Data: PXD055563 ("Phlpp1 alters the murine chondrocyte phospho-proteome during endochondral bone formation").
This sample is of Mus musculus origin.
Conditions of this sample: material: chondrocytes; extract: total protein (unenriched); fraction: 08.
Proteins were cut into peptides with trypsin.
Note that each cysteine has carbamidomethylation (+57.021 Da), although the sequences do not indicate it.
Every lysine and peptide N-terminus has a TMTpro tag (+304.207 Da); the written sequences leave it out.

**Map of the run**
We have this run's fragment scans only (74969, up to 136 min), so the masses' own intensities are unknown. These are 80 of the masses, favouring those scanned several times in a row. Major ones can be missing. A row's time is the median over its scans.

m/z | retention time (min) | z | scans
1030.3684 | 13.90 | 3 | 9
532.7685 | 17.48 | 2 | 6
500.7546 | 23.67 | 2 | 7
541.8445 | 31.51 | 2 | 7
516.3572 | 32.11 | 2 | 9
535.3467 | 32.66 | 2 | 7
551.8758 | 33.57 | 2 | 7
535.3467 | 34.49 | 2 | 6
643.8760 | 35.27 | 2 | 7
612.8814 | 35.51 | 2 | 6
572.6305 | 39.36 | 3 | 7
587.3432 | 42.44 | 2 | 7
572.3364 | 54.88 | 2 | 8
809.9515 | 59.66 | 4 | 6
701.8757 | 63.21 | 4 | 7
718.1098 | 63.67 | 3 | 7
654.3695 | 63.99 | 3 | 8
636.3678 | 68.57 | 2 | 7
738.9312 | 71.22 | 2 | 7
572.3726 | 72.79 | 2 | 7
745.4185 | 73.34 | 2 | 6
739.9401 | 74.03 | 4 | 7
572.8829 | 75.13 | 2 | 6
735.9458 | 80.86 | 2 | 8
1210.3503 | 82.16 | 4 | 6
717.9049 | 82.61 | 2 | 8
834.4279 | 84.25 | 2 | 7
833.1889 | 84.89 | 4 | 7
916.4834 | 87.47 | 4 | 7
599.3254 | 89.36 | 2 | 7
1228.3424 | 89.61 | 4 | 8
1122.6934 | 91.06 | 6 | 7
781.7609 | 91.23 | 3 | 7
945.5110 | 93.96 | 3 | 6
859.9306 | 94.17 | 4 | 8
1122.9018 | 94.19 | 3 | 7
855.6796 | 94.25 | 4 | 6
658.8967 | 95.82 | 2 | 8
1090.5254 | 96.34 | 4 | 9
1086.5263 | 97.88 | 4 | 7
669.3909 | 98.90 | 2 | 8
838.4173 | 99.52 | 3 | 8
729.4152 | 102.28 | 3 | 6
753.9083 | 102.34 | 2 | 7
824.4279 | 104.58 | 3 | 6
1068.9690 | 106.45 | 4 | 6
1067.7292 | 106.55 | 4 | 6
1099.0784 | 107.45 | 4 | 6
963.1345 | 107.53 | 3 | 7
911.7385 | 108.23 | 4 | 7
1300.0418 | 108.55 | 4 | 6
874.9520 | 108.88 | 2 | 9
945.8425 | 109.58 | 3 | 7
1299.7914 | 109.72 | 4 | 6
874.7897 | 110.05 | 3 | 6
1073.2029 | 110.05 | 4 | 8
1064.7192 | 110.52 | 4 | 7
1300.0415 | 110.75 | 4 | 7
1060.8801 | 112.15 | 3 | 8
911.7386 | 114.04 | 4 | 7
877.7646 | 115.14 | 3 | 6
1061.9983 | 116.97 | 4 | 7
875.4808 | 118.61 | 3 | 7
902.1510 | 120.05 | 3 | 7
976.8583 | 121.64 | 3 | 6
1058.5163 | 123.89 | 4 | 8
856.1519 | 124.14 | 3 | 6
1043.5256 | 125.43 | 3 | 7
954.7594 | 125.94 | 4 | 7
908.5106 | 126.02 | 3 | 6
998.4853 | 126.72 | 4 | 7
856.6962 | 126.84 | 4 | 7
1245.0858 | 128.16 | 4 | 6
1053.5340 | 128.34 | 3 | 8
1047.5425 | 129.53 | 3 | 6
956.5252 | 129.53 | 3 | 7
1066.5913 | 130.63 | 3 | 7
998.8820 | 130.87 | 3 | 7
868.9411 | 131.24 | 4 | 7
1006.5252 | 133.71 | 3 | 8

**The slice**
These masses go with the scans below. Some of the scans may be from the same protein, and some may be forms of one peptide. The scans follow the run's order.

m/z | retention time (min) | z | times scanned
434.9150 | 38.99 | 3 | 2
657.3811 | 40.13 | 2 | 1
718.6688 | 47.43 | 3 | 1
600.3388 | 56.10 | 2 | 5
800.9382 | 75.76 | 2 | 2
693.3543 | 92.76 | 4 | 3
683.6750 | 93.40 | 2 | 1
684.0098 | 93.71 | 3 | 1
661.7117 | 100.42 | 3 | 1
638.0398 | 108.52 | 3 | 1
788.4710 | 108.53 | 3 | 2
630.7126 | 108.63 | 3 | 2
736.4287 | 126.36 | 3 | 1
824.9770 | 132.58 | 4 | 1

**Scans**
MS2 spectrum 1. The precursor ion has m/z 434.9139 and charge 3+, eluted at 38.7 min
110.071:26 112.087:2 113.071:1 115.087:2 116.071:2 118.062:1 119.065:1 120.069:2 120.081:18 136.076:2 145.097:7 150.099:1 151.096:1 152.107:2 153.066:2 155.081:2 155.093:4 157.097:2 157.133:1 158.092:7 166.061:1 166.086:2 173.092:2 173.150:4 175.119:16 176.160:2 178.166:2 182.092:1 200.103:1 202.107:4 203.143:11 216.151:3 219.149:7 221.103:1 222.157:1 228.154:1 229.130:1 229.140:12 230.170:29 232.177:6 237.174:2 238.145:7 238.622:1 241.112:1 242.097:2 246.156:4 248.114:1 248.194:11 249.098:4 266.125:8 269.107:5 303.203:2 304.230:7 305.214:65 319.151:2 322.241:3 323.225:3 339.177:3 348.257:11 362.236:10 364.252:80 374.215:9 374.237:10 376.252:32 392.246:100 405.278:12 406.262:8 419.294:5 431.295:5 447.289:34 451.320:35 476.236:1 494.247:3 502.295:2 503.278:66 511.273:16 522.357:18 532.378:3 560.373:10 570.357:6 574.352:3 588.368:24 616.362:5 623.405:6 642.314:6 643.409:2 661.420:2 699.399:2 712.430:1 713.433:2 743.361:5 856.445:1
Peptide matches:
1. AALTMHQAR, high
Fragment annotation: {"175.119": "y1", "246.156": "y2", "374.215": "y3", "511.273": "y4", "642.314": "y5", "743.361": "y6", "856.445": "y7", "376.252": "b1", "447.289": "b2", "560.373": "b3", "661.420": "b4", "158.092": "y1-17", "229.130": "y2-17", "494.247": "y4-17", "643.409": "b4-18", "348.257": "a1", "419.294": "a2", "532.378": "a3", "110.071": "immonium H", "112.087": "immonium R-17", "305.214": "cleaved tag"}

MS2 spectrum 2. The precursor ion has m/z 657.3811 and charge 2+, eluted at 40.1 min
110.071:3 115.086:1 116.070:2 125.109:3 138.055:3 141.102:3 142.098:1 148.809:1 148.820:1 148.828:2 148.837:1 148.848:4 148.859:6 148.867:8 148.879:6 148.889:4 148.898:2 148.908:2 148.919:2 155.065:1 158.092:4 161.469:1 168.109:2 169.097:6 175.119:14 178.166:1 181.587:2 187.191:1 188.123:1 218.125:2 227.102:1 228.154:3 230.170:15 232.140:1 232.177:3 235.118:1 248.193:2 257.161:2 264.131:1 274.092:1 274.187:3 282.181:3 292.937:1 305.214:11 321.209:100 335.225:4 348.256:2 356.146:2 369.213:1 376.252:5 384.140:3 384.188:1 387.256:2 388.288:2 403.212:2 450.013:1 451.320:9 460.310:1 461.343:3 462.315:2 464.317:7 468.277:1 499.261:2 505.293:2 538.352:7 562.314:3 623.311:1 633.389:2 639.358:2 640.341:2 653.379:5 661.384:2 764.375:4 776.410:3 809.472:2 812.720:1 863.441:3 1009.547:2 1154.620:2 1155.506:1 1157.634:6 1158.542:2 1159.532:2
Peptide matches:
1. AEGVN[Deamidated]SK, medium
Fragment annotation: {"451.320": "y1", "538.352": "y2", "653.379": "y3", "809.472": "y5", "376.252": "b1", "505.293": "b2", "562.314": "b3", "661.384": "b4", "776.410": "b5", "863.441": "b6", "348.256": "a1", "633.389": "a4", "305.214": "cleaved tag"}

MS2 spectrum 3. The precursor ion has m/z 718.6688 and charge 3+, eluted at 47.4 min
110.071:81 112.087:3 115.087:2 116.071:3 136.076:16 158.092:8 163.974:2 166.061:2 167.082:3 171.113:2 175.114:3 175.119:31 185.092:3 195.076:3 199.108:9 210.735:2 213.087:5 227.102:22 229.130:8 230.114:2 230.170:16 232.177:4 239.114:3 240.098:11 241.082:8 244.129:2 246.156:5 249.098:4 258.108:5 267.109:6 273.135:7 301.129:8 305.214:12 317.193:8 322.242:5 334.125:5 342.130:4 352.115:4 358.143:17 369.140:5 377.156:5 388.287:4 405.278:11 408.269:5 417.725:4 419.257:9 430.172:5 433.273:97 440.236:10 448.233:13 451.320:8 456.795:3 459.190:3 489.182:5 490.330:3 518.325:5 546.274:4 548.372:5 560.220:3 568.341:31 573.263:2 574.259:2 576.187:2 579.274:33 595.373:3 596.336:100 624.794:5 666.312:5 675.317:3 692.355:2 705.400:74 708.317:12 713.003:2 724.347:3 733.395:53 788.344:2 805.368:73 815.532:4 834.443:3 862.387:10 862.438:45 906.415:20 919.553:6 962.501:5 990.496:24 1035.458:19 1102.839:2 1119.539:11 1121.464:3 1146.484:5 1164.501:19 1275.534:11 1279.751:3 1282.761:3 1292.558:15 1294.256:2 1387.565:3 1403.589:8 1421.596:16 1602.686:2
Peptide matches:
1. QYHEQEETPEMMAAR, high
Fragment annotation: {"175.119": "y1", "246.156": "y2", "317.193": "y3", "448.233": "y4", "579.274": "y5", "708.317": "y6", "805.368": "y7", "906.415": "y8", "1035.458": "y9", "1164.501": "y10", "1292.558": "y11", "1421.596": "y12", "433.273": "b1", "596.336": "b2", "733.395": "b3", "862.438": "b4", "990.496": "b5", "1119.539": "b6", "624.794": "b7^2+", "675.317": "b8^2+", "158.092": "y1-17", "229.130": "y2-17", "788.344": "y7-17", "1146.484": "y10-18", "1275.534": "y11-17", "1403.589": "y12-18", "666.312": "b8-18^2+", "405.278": "a1", "568.341": "a2", "705.400": "a3", "834.443": "a4", "962.501": "a5", "171.113": "int. TP-28", "199.108": "int. TP", "227.102": "int. PE", "230.114": "int. EQ-28", "239.114": "int. HE-28", "240.098": "int. EQ-18", "249.098": "int. HE-18", "258.108": "int. EQ", "267.109": "int. HE", "273.135": "int. YH-28", "301.129": "int. YH", "334.125": "int. MMA", "358.143": "int. PEM", "430.172": "int. YHE", "459.190": "int. TPEM", "489.182": "int. PEMM", "560.220": "int. PEMMA", "110.071": "immonium H", "112.087": "immonium R-17", "136.076": "immonium Y", "305.214": "cleaved tag"}

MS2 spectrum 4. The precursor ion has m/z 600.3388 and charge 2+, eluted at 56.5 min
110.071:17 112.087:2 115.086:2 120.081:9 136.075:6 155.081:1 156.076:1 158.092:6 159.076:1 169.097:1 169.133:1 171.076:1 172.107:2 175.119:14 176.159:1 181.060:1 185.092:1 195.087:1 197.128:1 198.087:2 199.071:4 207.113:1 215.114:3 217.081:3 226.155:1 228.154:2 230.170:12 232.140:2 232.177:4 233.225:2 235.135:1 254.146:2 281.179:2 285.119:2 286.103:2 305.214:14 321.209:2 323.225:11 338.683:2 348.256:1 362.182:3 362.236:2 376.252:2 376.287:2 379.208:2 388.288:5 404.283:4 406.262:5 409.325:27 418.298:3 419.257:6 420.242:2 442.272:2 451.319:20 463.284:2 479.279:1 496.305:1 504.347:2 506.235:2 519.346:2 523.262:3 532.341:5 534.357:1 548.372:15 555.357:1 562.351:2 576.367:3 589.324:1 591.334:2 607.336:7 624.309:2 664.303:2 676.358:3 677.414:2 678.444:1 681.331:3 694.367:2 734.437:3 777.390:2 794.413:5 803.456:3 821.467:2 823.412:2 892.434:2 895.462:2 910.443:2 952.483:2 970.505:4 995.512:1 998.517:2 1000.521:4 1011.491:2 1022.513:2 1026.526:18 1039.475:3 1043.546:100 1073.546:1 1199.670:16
Peptide matches:
1. TLGTGSFGR, high
Fragment annotation: {"175.119": "y1", "232.140": "y2", "379.208": "y3", "523.262": "y5", "624.309": "y6", "681.331": "y7", "794.413": "y8", "406.262": "b1", "519.346": "b2", "576.367": "b3", "677.414": "b4", "734.437": "b5", "821.467": "b6", "158.092": "y1-17", "215.114": "y2-17", "362.182": "y3-17", "506.235": "y5-17", "664.303": "y7-17", "777.390": "y8-17", "803.456": "b6-18", "548.372": "a3", "591.334": "precursor-18^2+", "1199.670": "precursor", "112.087": "immonium R-17", "120.081": "immonium F", "305.214": "cleaved tag"}

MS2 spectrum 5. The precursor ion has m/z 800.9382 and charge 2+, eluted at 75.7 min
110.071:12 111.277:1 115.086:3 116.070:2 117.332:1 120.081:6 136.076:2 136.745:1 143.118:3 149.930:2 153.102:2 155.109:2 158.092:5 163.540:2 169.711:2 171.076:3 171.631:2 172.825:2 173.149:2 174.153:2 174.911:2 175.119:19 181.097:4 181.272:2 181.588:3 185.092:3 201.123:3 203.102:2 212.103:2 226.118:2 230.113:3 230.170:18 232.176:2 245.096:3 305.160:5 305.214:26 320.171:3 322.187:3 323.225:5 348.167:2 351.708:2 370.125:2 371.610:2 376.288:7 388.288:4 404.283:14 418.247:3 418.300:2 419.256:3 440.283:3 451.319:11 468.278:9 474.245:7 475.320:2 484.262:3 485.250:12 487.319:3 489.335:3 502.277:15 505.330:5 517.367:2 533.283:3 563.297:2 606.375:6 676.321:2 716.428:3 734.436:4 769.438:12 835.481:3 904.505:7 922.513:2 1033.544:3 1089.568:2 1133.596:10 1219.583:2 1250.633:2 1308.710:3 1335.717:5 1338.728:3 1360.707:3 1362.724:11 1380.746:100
Peptide matches:
1. VTTQTSLPM[Oxidation]FR, high
Fragment annotation: {"175.119": "y1", "322.187": "y2", "404.283": "b1", "505.330": "b2", "606.375": "b3", "734.436": "b4", "835.481": "b5", "922.513": "b6", "158.092": "y1-17", "305.160": "y2-17", "502.277": "y4-64", "1133.596": "y10-64", "487.319": "b2-18", "716.428": "b4-18", "904.505": "b6-18", "376.288": "a1", "120.081": "immonium F", "305.214": "cleaved tag"}

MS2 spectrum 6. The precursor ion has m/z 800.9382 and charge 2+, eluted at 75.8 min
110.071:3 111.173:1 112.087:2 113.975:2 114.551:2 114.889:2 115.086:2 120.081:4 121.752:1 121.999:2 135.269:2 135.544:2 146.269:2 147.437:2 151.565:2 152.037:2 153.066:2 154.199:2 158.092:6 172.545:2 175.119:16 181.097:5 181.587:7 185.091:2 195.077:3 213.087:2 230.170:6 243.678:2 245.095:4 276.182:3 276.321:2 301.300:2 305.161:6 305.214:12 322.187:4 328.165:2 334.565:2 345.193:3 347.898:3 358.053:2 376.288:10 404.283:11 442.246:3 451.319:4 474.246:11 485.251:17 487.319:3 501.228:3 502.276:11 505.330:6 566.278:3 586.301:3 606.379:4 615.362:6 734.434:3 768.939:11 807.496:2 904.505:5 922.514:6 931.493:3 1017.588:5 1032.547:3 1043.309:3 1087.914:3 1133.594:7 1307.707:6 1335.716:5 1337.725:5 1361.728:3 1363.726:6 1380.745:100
The same precursor as scan 5 and at about the same time. Recurring here: scan 5's b1, b2, b3, b4, b6, y1 and y2.
Peptide matches:
1. VTTQTSLPM[Oxidation]FR, high
Fragment annotation: {"175.119": "y1", "322.187": "y2", "566.278": "y4", "404.283": "b1", "505.330": "b2", "606.379": "b3", "734.434": "b4", "922.514": "b6", "158.092": "y1-17", "305.161": "y2-17", "502.276": "y4-64", "615.362": "y5-64", "931.493": "y8-64", "1032.547": "y9-64", "1133.594": "y10-64", "487.319": "b2-18", "904.505": "b6-18", "1017.588": "b7-18", "376.288": "a1", "768.939": "precursor-64^2+", "112.087": "immonium R-17", "120.081": "immonium F", "305.214": "cleaved tag"}

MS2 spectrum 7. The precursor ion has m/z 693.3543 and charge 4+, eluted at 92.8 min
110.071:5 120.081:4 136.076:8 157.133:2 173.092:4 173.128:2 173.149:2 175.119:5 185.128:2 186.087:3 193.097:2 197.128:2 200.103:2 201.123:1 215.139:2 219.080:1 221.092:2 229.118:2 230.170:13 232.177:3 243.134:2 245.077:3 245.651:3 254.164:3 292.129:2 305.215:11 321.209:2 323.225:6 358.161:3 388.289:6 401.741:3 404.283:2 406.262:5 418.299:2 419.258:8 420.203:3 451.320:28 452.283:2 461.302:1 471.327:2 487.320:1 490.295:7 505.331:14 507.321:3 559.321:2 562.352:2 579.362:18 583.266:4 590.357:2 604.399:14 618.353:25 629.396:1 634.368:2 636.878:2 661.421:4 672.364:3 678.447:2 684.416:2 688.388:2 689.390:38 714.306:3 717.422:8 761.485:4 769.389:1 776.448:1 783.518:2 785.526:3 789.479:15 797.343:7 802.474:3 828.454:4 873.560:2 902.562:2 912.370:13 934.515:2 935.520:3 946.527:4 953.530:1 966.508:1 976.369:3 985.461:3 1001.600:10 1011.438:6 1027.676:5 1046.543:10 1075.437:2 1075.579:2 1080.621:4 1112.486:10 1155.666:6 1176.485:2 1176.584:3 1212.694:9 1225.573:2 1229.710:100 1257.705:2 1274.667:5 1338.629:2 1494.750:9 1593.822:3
Peptide matches:
1. NAQAIEDMVGYAQETQHEK, high
Fragment annotation: {"451.320": "y1", "717.422": "y3", "946.527": "y5", "1075.579": "y6", "1274.667": "y8", "1494.750": "y10", "1593.822": "y11", "1176.584": "y18^2+", "419.258": "b1", "490.295": "b2", "618.353": "b3", "689.390": "b4", "802.474": "b5", "1046.543": "b7", "562.352": "y2-18", "828.454": "y4-17", "672.364": "b4-17", "590.357": "a3", "292.129": "int. GYA", "358.161": "int. IED", "110.071": "immonium H", "136.076": "immonium Y", "305.215": "cleaved tag"}

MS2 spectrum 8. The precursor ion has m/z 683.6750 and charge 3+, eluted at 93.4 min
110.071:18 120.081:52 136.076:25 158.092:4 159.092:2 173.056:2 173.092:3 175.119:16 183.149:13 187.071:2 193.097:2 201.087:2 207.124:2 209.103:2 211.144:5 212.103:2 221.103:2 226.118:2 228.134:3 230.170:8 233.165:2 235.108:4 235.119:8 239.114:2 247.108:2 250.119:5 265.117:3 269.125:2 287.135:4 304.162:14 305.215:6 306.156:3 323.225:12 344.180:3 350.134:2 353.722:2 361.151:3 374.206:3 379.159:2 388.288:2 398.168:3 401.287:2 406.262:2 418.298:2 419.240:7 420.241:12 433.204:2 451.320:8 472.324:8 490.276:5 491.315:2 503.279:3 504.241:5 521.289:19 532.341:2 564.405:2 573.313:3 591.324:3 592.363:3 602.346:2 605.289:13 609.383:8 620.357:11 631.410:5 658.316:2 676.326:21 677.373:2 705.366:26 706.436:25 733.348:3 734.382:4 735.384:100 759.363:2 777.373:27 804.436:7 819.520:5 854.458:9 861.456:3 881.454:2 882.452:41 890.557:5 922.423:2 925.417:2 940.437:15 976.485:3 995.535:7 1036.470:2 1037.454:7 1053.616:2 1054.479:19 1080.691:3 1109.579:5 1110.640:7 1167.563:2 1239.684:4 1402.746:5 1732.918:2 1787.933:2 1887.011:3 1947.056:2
Peptide matches:
1. DTVDFLNYTATAEER, high
Fragment annotation: {"175.119": "y1", "304.162": "y2", "433.204": "y3", "504.241": "y4", "605.289": "y5", "676.326": "y6", "777.373": "y7", "940.437": "y8", "1054.479": "y9", "1167.563": "y10", "420.241": "b1", "521.289": "b2", "620.357": "b3", "735.384": "b4", "882.452": "b5", "995.535": "b6", "1109.579": "b7", "158.092": "y1-17", "287.135": "y2-17", "658.316": "y6-18", "759.363": "y7-18", "922.423": "y8-18", "1036.470": "y9-18", "1037.454": "y9-17", "503.279": "b2-18", "602.346": "b3-18", "592.363": "a3", "854.458": "a5", "173.092": "int. TA", "201.087": "int. AE", "228.134": "int. LN", "247.108": "int. YT-18", "265.117": "int. YT", "361.151": "int. NYT-18", "379.159": "int. NYT", "120.081": "immonium F", "136.076": "immonium Y", "305.215": "cleaved tag"}

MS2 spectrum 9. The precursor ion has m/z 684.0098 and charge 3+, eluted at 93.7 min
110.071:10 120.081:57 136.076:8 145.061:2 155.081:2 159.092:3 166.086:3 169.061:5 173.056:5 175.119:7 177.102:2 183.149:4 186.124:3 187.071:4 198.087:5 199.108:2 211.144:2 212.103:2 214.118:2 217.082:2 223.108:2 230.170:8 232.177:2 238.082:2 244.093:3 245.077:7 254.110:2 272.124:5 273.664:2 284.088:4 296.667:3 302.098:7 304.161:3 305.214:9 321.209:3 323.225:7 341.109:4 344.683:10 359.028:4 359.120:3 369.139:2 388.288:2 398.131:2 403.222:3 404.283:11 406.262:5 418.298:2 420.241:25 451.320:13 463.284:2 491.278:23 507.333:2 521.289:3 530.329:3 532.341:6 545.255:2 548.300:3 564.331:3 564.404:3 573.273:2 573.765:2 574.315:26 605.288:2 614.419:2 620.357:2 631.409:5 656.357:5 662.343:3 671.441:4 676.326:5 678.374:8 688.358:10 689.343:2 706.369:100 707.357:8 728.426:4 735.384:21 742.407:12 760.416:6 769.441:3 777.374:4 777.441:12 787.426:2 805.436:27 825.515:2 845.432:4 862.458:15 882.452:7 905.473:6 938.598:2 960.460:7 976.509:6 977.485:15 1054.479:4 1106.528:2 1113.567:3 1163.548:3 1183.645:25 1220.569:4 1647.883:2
Peptide matches:
1. DTVDFLNYTATAEER picked at isotope +1, high
Fragment annotation: {"175.119": "y1", "304.161": "y2", "605.288": "y5", "676.326": "y6", "777.374": "y7", "1054.479": "y9", "420.241": "b1", "521.289": "b2", "620.357": "b3", "735.384": "b4", "882.452": "b5", "120.081": "immonium F", "136.076": "immonium Y", "305.214": "cleaved tag"}

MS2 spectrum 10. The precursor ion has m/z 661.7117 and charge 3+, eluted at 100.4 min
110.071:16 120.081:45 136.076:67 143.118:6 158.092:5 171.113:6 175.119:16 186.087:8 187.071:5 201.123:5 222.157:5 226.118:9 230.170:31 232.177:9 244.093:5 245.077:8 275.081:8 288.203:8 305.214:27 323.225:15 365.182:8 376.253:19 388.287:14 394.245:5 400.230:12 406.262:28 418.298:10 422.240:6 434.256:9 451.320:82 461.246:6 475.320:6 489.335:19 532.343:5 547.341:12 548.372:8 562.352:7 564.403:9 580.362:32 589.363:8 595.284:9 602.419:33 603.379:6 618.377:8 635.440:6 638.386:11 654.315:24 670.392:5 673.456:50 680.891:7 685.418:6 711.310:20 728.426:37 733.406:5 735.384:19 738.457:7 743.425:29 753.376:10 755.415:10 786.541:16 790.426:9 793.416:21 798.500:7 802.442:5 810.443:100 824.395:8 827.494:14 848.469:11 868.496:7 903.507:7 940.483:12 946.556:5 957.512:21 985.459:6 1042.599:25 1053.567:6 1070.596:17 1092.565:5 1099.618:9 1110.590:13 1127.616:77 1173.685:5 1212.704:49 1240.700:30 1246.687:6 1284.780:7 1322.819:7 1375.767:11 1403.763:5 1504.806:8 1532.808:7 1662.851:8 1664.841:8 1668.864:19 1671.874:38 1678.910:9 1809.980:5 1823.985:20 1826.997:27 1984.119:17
Peptide matches:
1. RFSDFLGLYEK, high
Fragment annotation: {"451.320": "y1", "580.362": "y2", "743.425": "y3", "1173.685": "y7", "810.443": "b4", "957.512": "b5", "1070.596": "b6", "1127.616": "b7", "1240.700": "b8", "1403.763": "b9", "1532.808": "b10", "562.352": "y2-18", "1504.806": "y10-18", "793.416": "b4-17", "940.483": "b5-17", "1053.567": "b6-17", "1110.590": "b7-17", "1042.599": "a6", "1099.618": "a7", "1212.704": "a8", "1375.767": "a9", "120.081": "immonium F", "136.076": "immonium Y", "305.214": "cleaved tag"}

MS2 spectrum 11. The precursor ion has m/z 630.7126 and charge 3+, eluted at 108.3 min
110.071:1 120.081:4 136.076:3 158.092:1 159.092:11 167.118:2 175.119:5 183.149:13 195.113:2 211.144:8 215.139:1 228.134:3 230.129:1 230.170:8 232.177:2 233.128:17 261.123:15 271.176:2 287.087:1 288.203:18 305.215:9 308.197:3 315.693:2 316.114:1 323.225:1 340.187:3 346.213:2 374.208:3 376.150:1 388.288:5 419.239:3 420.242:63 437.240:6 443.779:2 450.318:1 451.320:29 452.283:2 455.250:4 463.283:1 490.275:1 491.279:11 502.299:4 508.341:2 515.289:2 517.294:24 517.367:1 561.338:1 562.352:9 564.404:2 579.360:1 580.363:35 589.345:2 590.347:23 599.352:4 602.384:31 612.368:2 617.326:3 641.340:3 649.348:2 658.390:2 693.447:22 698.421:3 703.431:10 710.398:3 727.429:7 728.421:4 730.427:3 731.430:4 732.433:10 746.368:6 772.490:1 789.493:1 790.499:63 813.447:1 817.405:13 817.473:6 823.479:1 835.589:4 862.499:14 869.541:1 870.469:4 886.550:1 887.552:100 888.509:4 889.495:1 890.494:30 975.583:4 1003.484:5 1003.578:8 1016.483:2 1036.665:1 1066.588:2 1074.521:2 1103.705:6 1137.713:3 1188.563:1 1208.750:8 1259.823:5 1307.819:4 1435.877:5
Peptide matches:
1. DPIPYLPPLEK, high
Fragment annotation: {"451.320": "y1", "580.363": "y2", "693.447": "y3", "790.499": "y4", "887.552": "y5", "420.242": "b1", "517.294": "b2", "727.429": "b4", "890.494": "b5", "1003.578": "b6", "562.352": "y2-18", "772.490": "y4-18", "869.541": "y5-18", "612.368": "b3-18", "602.384": "a3", "862.499": "a5", "975.583": "a6", "167.118": "int. PP-28", "183.149": "int. PI-28", "195.113": "int. PP", "211.144": "int. PI", "233.128": "int. PY-28", "261.123": "int. PY", "308.197": "int. PIP", "340.187": "int. PLE", "374.208": "int. IPY", "437.240": "int. PPLE", "136.076": "immonium Y", "305.215": "cleaved tag"}

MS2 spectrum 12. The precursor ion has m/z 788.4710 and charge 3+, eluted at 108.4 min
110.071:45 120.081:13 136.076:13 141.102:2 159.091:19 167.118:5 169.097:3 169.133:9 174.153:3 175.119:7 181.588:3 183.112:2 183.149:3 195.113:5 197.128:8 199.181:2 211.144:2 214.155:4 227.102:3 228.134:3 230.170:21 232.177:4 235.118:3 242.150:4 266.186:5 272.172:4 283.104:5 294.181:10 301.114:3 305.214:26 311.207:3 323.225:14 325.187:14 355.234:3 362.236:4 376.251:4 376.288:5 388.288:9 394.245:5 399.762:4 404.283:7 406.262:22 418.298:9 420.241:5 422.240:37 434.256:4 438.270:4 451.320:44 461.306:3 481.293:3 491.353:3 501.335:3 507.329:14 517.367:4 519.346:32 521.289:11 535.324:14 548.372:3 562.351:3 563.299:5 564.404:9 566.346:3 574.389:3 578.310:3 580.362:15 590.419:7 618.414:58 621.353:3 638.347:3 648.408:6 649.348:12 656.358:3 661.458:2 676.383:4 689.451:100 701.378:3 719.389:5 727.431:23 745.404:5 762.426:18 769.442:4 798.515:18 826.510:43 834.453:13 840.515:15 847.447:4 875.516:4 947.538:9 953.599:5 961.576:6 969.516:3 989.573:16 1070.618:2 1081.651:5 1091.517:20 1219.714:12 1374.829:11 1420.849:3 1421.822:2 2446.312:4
Peptide matches:
1. TLVAHYPPVQILFEK, high
Fragment annotation: {"451.320": "y1", "580.362": "y2", "727.431": "y3", "840.515": "y4", "953.599": "y5", "1081.651": "y6", "1374.829": "y9", "406.262": "b1", "519.346": "b2", "618.414": "b3", "689.451": "b4", "826.510": "b5", "989.573": "b6", "562.351": "y2-18", "501.335": "b2-18", "491.353": "a2", "590.419": "a3", "661.458": "a4", "798.515": "a5", "961.576": "a6", "167.118": "int. PP-28", "169.133": "int. PV-28", "195.113": "int. PP", "197.128": "int. PV", "214.155": "int. QI-28", "228.134": "int. VQ", "242.150": "int. QI", "294.181": "int. PPV", "325.187": "int. PVQ", "355.234": "int. QIL", "422.240": "int. PPVQ", "438.270": "int. PVQI", "535.324": "int. PPVQI", "648.408": "int. PPVQIL", "110.071": "immonium H", "120.081": "immonium F", "136.076": "immonium Y", "305.214": "cleaved tag"}

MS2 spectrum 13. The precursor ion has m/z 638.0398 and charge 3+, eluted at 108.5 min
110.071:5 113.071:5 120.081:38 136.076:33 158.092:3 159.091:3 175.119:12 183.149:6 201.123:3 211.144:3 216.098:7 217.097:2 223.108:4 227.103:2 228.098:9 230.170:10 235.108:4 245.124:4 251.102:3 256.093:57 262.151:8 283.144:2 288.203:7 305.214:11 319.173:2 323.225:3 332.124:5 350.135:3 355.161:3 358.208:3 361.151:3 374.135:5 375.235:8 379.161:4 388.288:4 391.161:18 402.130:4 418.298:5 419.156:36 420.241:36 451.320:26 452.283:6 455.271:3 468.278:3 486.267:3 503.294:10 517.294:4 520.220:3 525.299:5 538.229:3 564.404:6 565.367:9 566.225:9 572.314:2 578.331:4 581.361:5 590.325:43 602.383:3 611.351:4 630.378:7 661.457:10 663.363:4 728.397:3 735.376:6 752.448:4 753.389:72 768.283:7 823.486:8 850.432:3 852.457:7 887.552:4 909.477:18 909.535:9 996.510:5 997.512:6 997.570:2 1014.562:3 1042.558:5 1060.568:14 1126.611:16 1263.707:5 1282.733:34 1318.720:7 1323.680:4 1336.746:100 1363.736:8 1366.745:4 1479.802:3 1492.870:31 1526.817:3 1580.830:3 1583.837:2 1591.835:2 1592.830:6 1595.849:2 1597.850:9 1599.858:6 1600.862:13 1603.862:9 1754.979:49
Relative to scan 11, this peptide measures about 21.98 Da heavier. The peaks in common include scan 11's b1, b2 and y1. Moved by the same mass: that scan's y5 to 909.535.
Peptide matches:
1. DPIPYLPPLEK and a sodium ion in place of a proton (+21.982 Da), position not fixed by the fragments, fairly high
Fragment annotation: {"451.320": "y1", "909.535": "y5", "455.271": "y5^2+", "1282.733": "y8", "1492.870": "y10", "420.241": "b1", "517.294": "b2", "630.378": "b3", "602.383": "a3", "136.076": "immonium Y", "305.214": "cleaved tag"}

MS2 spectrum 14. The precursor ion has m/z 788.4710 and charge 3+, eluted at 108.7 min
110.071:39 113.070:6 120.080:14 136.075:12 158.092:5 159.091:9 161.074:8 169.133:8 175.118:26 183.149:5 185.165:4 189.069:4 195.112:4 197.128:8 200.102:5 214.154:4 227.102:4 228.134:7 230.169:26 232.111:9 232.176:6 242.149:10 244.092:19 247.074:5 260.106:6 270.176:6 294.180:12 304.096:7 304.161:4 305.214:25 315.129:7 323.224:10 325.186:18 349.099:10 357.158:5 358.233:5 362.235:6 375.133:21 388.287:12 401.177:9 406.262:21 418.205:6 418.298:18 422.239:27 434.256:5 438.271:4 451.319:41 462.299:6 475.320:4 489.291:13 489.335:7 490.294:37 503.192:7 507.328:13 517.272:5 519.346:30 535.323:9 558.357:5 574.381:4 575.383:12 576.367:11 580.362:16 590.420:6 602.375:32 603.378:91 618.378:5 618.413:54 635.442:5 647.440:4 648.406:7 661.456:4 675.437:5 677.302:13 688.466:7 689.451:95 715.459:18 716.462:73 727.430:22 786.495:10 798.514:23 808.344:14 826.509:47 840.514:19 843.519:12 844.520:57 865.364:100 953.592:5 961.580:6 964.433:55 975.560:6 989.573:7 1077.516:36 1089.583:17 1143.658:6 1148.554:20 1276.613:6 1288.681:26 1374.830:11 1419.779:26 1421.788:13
Same precursor as scan 12 and at about the same time. The peaks in common include scan 12's b5, b6, y1, y2, y3, y4, y5 and y9.
Peptide matches:
1. TLVAHYPPVQILFEK, high
Fragment annotation: {"451.319": "y1", "580.362": "y2", "727.430": "y3", "840.514": "y4", "953.592": "y5", "1374.830": "y9", "406.262": "b1", "519.346": "b2", "618.413": "b3", "689.451": "b4", "826.509": "b5", "989.573": "b6", "590.420": "a3", "661.456": "a4", "798.514": "a5", "961.580": "a6", "294.180": "int. PPV", "325.186": "int. PVQ", "422.239": "int. PPVQ", "438.271": "int. PVQI", "535.323": "int. PPVQI", "648.406": "int. PPVQIL", "110.071": "immonium H", "120.080": "immonium F", "136.075": "immonium Y", "305.214": "cleaved tag"}
Probable co-eluting peptide: GQLIAGMDQALVGMCVNER (3+, m/z 789.40): y1 175.118, y2 304.161, y3 418.205, b2 490.294, y4 517.272, b3 603.378, y5 677.302, b4 716.462, y6 808.344, b6 844.520, y7 865.364, y8 964.433, b7 975.560, y9 1077.516, y10 1148.554, y11 1276.613

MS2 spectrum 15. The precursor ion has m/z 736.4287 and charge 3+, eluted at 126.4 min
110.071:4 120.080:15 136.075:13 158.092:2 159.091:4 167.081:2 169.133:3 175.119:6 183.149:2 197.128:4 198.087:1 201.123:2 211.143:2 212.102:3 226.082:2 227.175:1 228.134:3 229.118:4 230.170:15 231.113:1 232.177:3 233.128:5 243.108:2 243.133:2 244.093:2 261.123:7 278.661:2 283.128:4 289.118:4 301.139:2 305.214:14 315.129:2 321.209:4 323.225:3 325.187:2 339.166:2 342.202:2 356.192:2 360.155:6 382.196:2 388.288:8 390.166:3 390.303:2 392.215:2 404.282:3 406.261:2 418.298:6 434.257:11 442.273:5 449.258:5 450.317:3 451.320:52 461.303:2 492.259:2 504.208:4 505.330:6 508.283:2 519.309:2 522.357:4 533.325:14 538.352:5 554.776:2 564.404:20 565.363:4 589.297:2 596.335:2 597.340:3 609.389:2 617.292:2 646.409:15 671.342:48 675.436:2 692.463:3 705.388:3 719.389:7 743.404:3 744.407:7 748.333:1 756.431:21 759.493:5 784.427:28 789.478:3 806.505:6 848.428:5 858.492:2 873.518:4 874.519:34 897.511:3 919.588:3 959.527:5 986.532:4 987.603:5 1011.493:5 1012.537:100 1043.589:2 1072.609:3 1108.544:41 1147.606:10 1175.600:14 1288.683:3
Peptide matches:
1. HGGDIIDYLLNQLK, high
Fragment annotation: {"451.320": "y1", "564.404": "y2", "692.463": "y3", "806.505": "y4", "919.588": "y5", "442.273": "b1", "278.661": "b3^2+", "671.342": "b4", "784.427": "b5", "897.511": "b6", "449.258": "b6^2+", "1012.537": "b7", "1175.600": "b8", "1288.683": "b9", "675.436": "y3-17", "789.478": "y4-17", "756.431": "a5", "1147.606": "a8", "201.123": "int. DI-28", "227.175": "int. II", "228.134": "int. LN", "229.118": "int. DI", "243.108": "int. NQ", "342.202": "int. DII", "356.192": "int. LNQ", "110.071": "immonium H", "136.075": "immonium Y", "305.214": "cleaved tag"}

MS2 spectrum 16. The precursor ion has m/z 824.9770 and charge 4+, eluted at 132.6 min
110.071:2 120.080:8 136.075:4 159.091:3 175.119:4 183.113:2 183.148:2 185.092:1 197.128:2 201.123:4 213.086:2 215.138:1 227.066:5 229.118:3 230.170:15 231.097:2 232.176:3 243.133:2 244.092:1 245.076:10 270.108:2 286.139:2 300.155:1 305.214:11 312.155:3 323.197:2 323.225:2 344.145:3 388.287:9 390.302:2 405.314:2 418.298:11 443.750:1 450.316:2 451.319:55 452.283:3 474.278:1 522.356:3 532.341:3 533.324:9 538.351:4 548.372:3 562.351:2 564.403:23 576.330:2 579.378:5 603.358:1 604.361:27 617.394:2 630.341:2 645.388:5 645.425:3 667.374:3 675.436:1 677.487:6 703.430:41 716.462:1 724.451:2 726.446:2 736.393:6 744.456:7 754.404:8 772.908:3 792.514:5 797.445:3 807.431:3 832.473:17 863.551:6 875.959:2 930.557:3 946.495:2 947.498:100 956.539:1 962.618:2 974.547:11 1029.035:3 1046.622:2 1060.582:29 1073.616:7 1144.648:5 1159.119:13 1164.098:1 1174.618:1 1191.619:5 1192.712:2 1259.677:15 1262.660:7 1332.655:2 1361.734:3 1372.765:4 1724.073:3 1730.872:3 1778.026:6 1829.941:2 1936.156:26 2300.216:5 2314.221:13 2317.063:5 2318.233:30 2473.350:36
Peptide matches:
1. LDAVEDLMAVPDKVTEVADLLK, high
Fragment annotation: {"451.319": "y1", "564.403": "y2", "677.487": "y3", "792.514": "y4", "863.551": "y5", "962.618": "y6", "1192.712": "y8", "1724.073": "y10", "1936.156": "y12", "418.298": "b1", "533.324": "b2", "604.361": "b3", "703.430": "b4", "832.473": "b5", "947.498": "b6", "1060.582": "b7", "1191.619": "b8", "1262.660": "b9", "1361.734": "b10", "2318.233": "b16-17", "390.302": "a1", "675.436": "a4", "183.113": "int. VT-18", "185.092": "int. PD-28", "197.128": "int. VP", "201.123": "int. VT", "213.086": "int. PD", "227.066": "int. ED-18", "229.118": "int. VE", "231.097": "int. TE", "245.076": "int. ED", "286.139": "int. DAV", "300.155": "int. AVE", "312.155": "int. VPD", "344.145": "int. VED", "645.388": "int. PDK", "744.456": "int. VPDK", "974.547": "int. PDKVTE", "305.214": "cleaved tag"}

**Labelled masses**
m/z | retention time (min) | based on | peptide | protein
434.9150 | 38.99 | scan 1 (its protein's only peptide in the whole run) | AALTMHQAR | Rusf1 (rests on one peptide)
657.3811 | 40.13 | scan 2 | AEGVN[Deamidated]SK (uncertain) | Eif2b5, if the peptide is right
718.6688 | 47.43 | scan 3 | QYHEQEETPEMMAAR | Eps8
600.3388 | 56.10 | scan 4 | TLGTGSFGR | Prkacb (or a close relative)
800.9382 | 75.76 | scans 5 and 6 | VTTQTSLPM[Oxidation]FR | Snx1
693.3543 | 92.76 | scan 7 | NAQAIEDMVGYAQETQHEK | Psmd1
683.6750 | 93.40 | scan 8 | DTVDFLNYTATAEER | Eps8
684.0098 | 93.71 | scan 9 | DTVDFLNYTATAEER picked at isotope +1 | Eps8
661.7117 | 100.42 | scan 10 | RFSDFLGLYEK | Snx1
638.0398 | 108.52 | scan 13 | DPIPYLPPLEK and a sodium ion in place of a proton (+21.982 Da), position not fixed by the fragments | Snrnp70
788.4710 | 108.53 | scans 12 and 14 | TLVAHYPPVQILFEK | Msh6
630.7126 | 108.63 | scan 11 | DPIPYLPPLEK | Snrnp70
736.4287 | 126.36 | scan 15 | HGGDIIDYLLNQLK | Psmd1
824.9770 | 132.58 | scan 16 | LDAVEDLMAVPDKVTEVADLLK | Msh6

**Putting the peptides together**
- Scans 3, 8 and 9: 2 peptides of Epidermal growth factor receptor kinase substrate 8 (Eps8, Q08509). These scans cover residues 251-265 and 389-403 of its 821 residues.
- Scans 5, 6 and 10: 2 peptides of Sorting nexin-1 (Snx1, Q9WV80). These scans cover residues 167-177 and 186-196 of its 522 residues.
- Scans 7 and 15: 2 peptides of 26S proteasome non-ATPase regulatory subunit 1 (Psmd1, Q3TXS7). These scans cover residues 453-466 and 525-543 of its 953 residues.
- Scans 12, 14 and 16: 2 peptides of DNA mismatch repair protein Msh6 (Msh6, P54276). These scans cover residues 583-597 and 789-810 of its 1358 residues.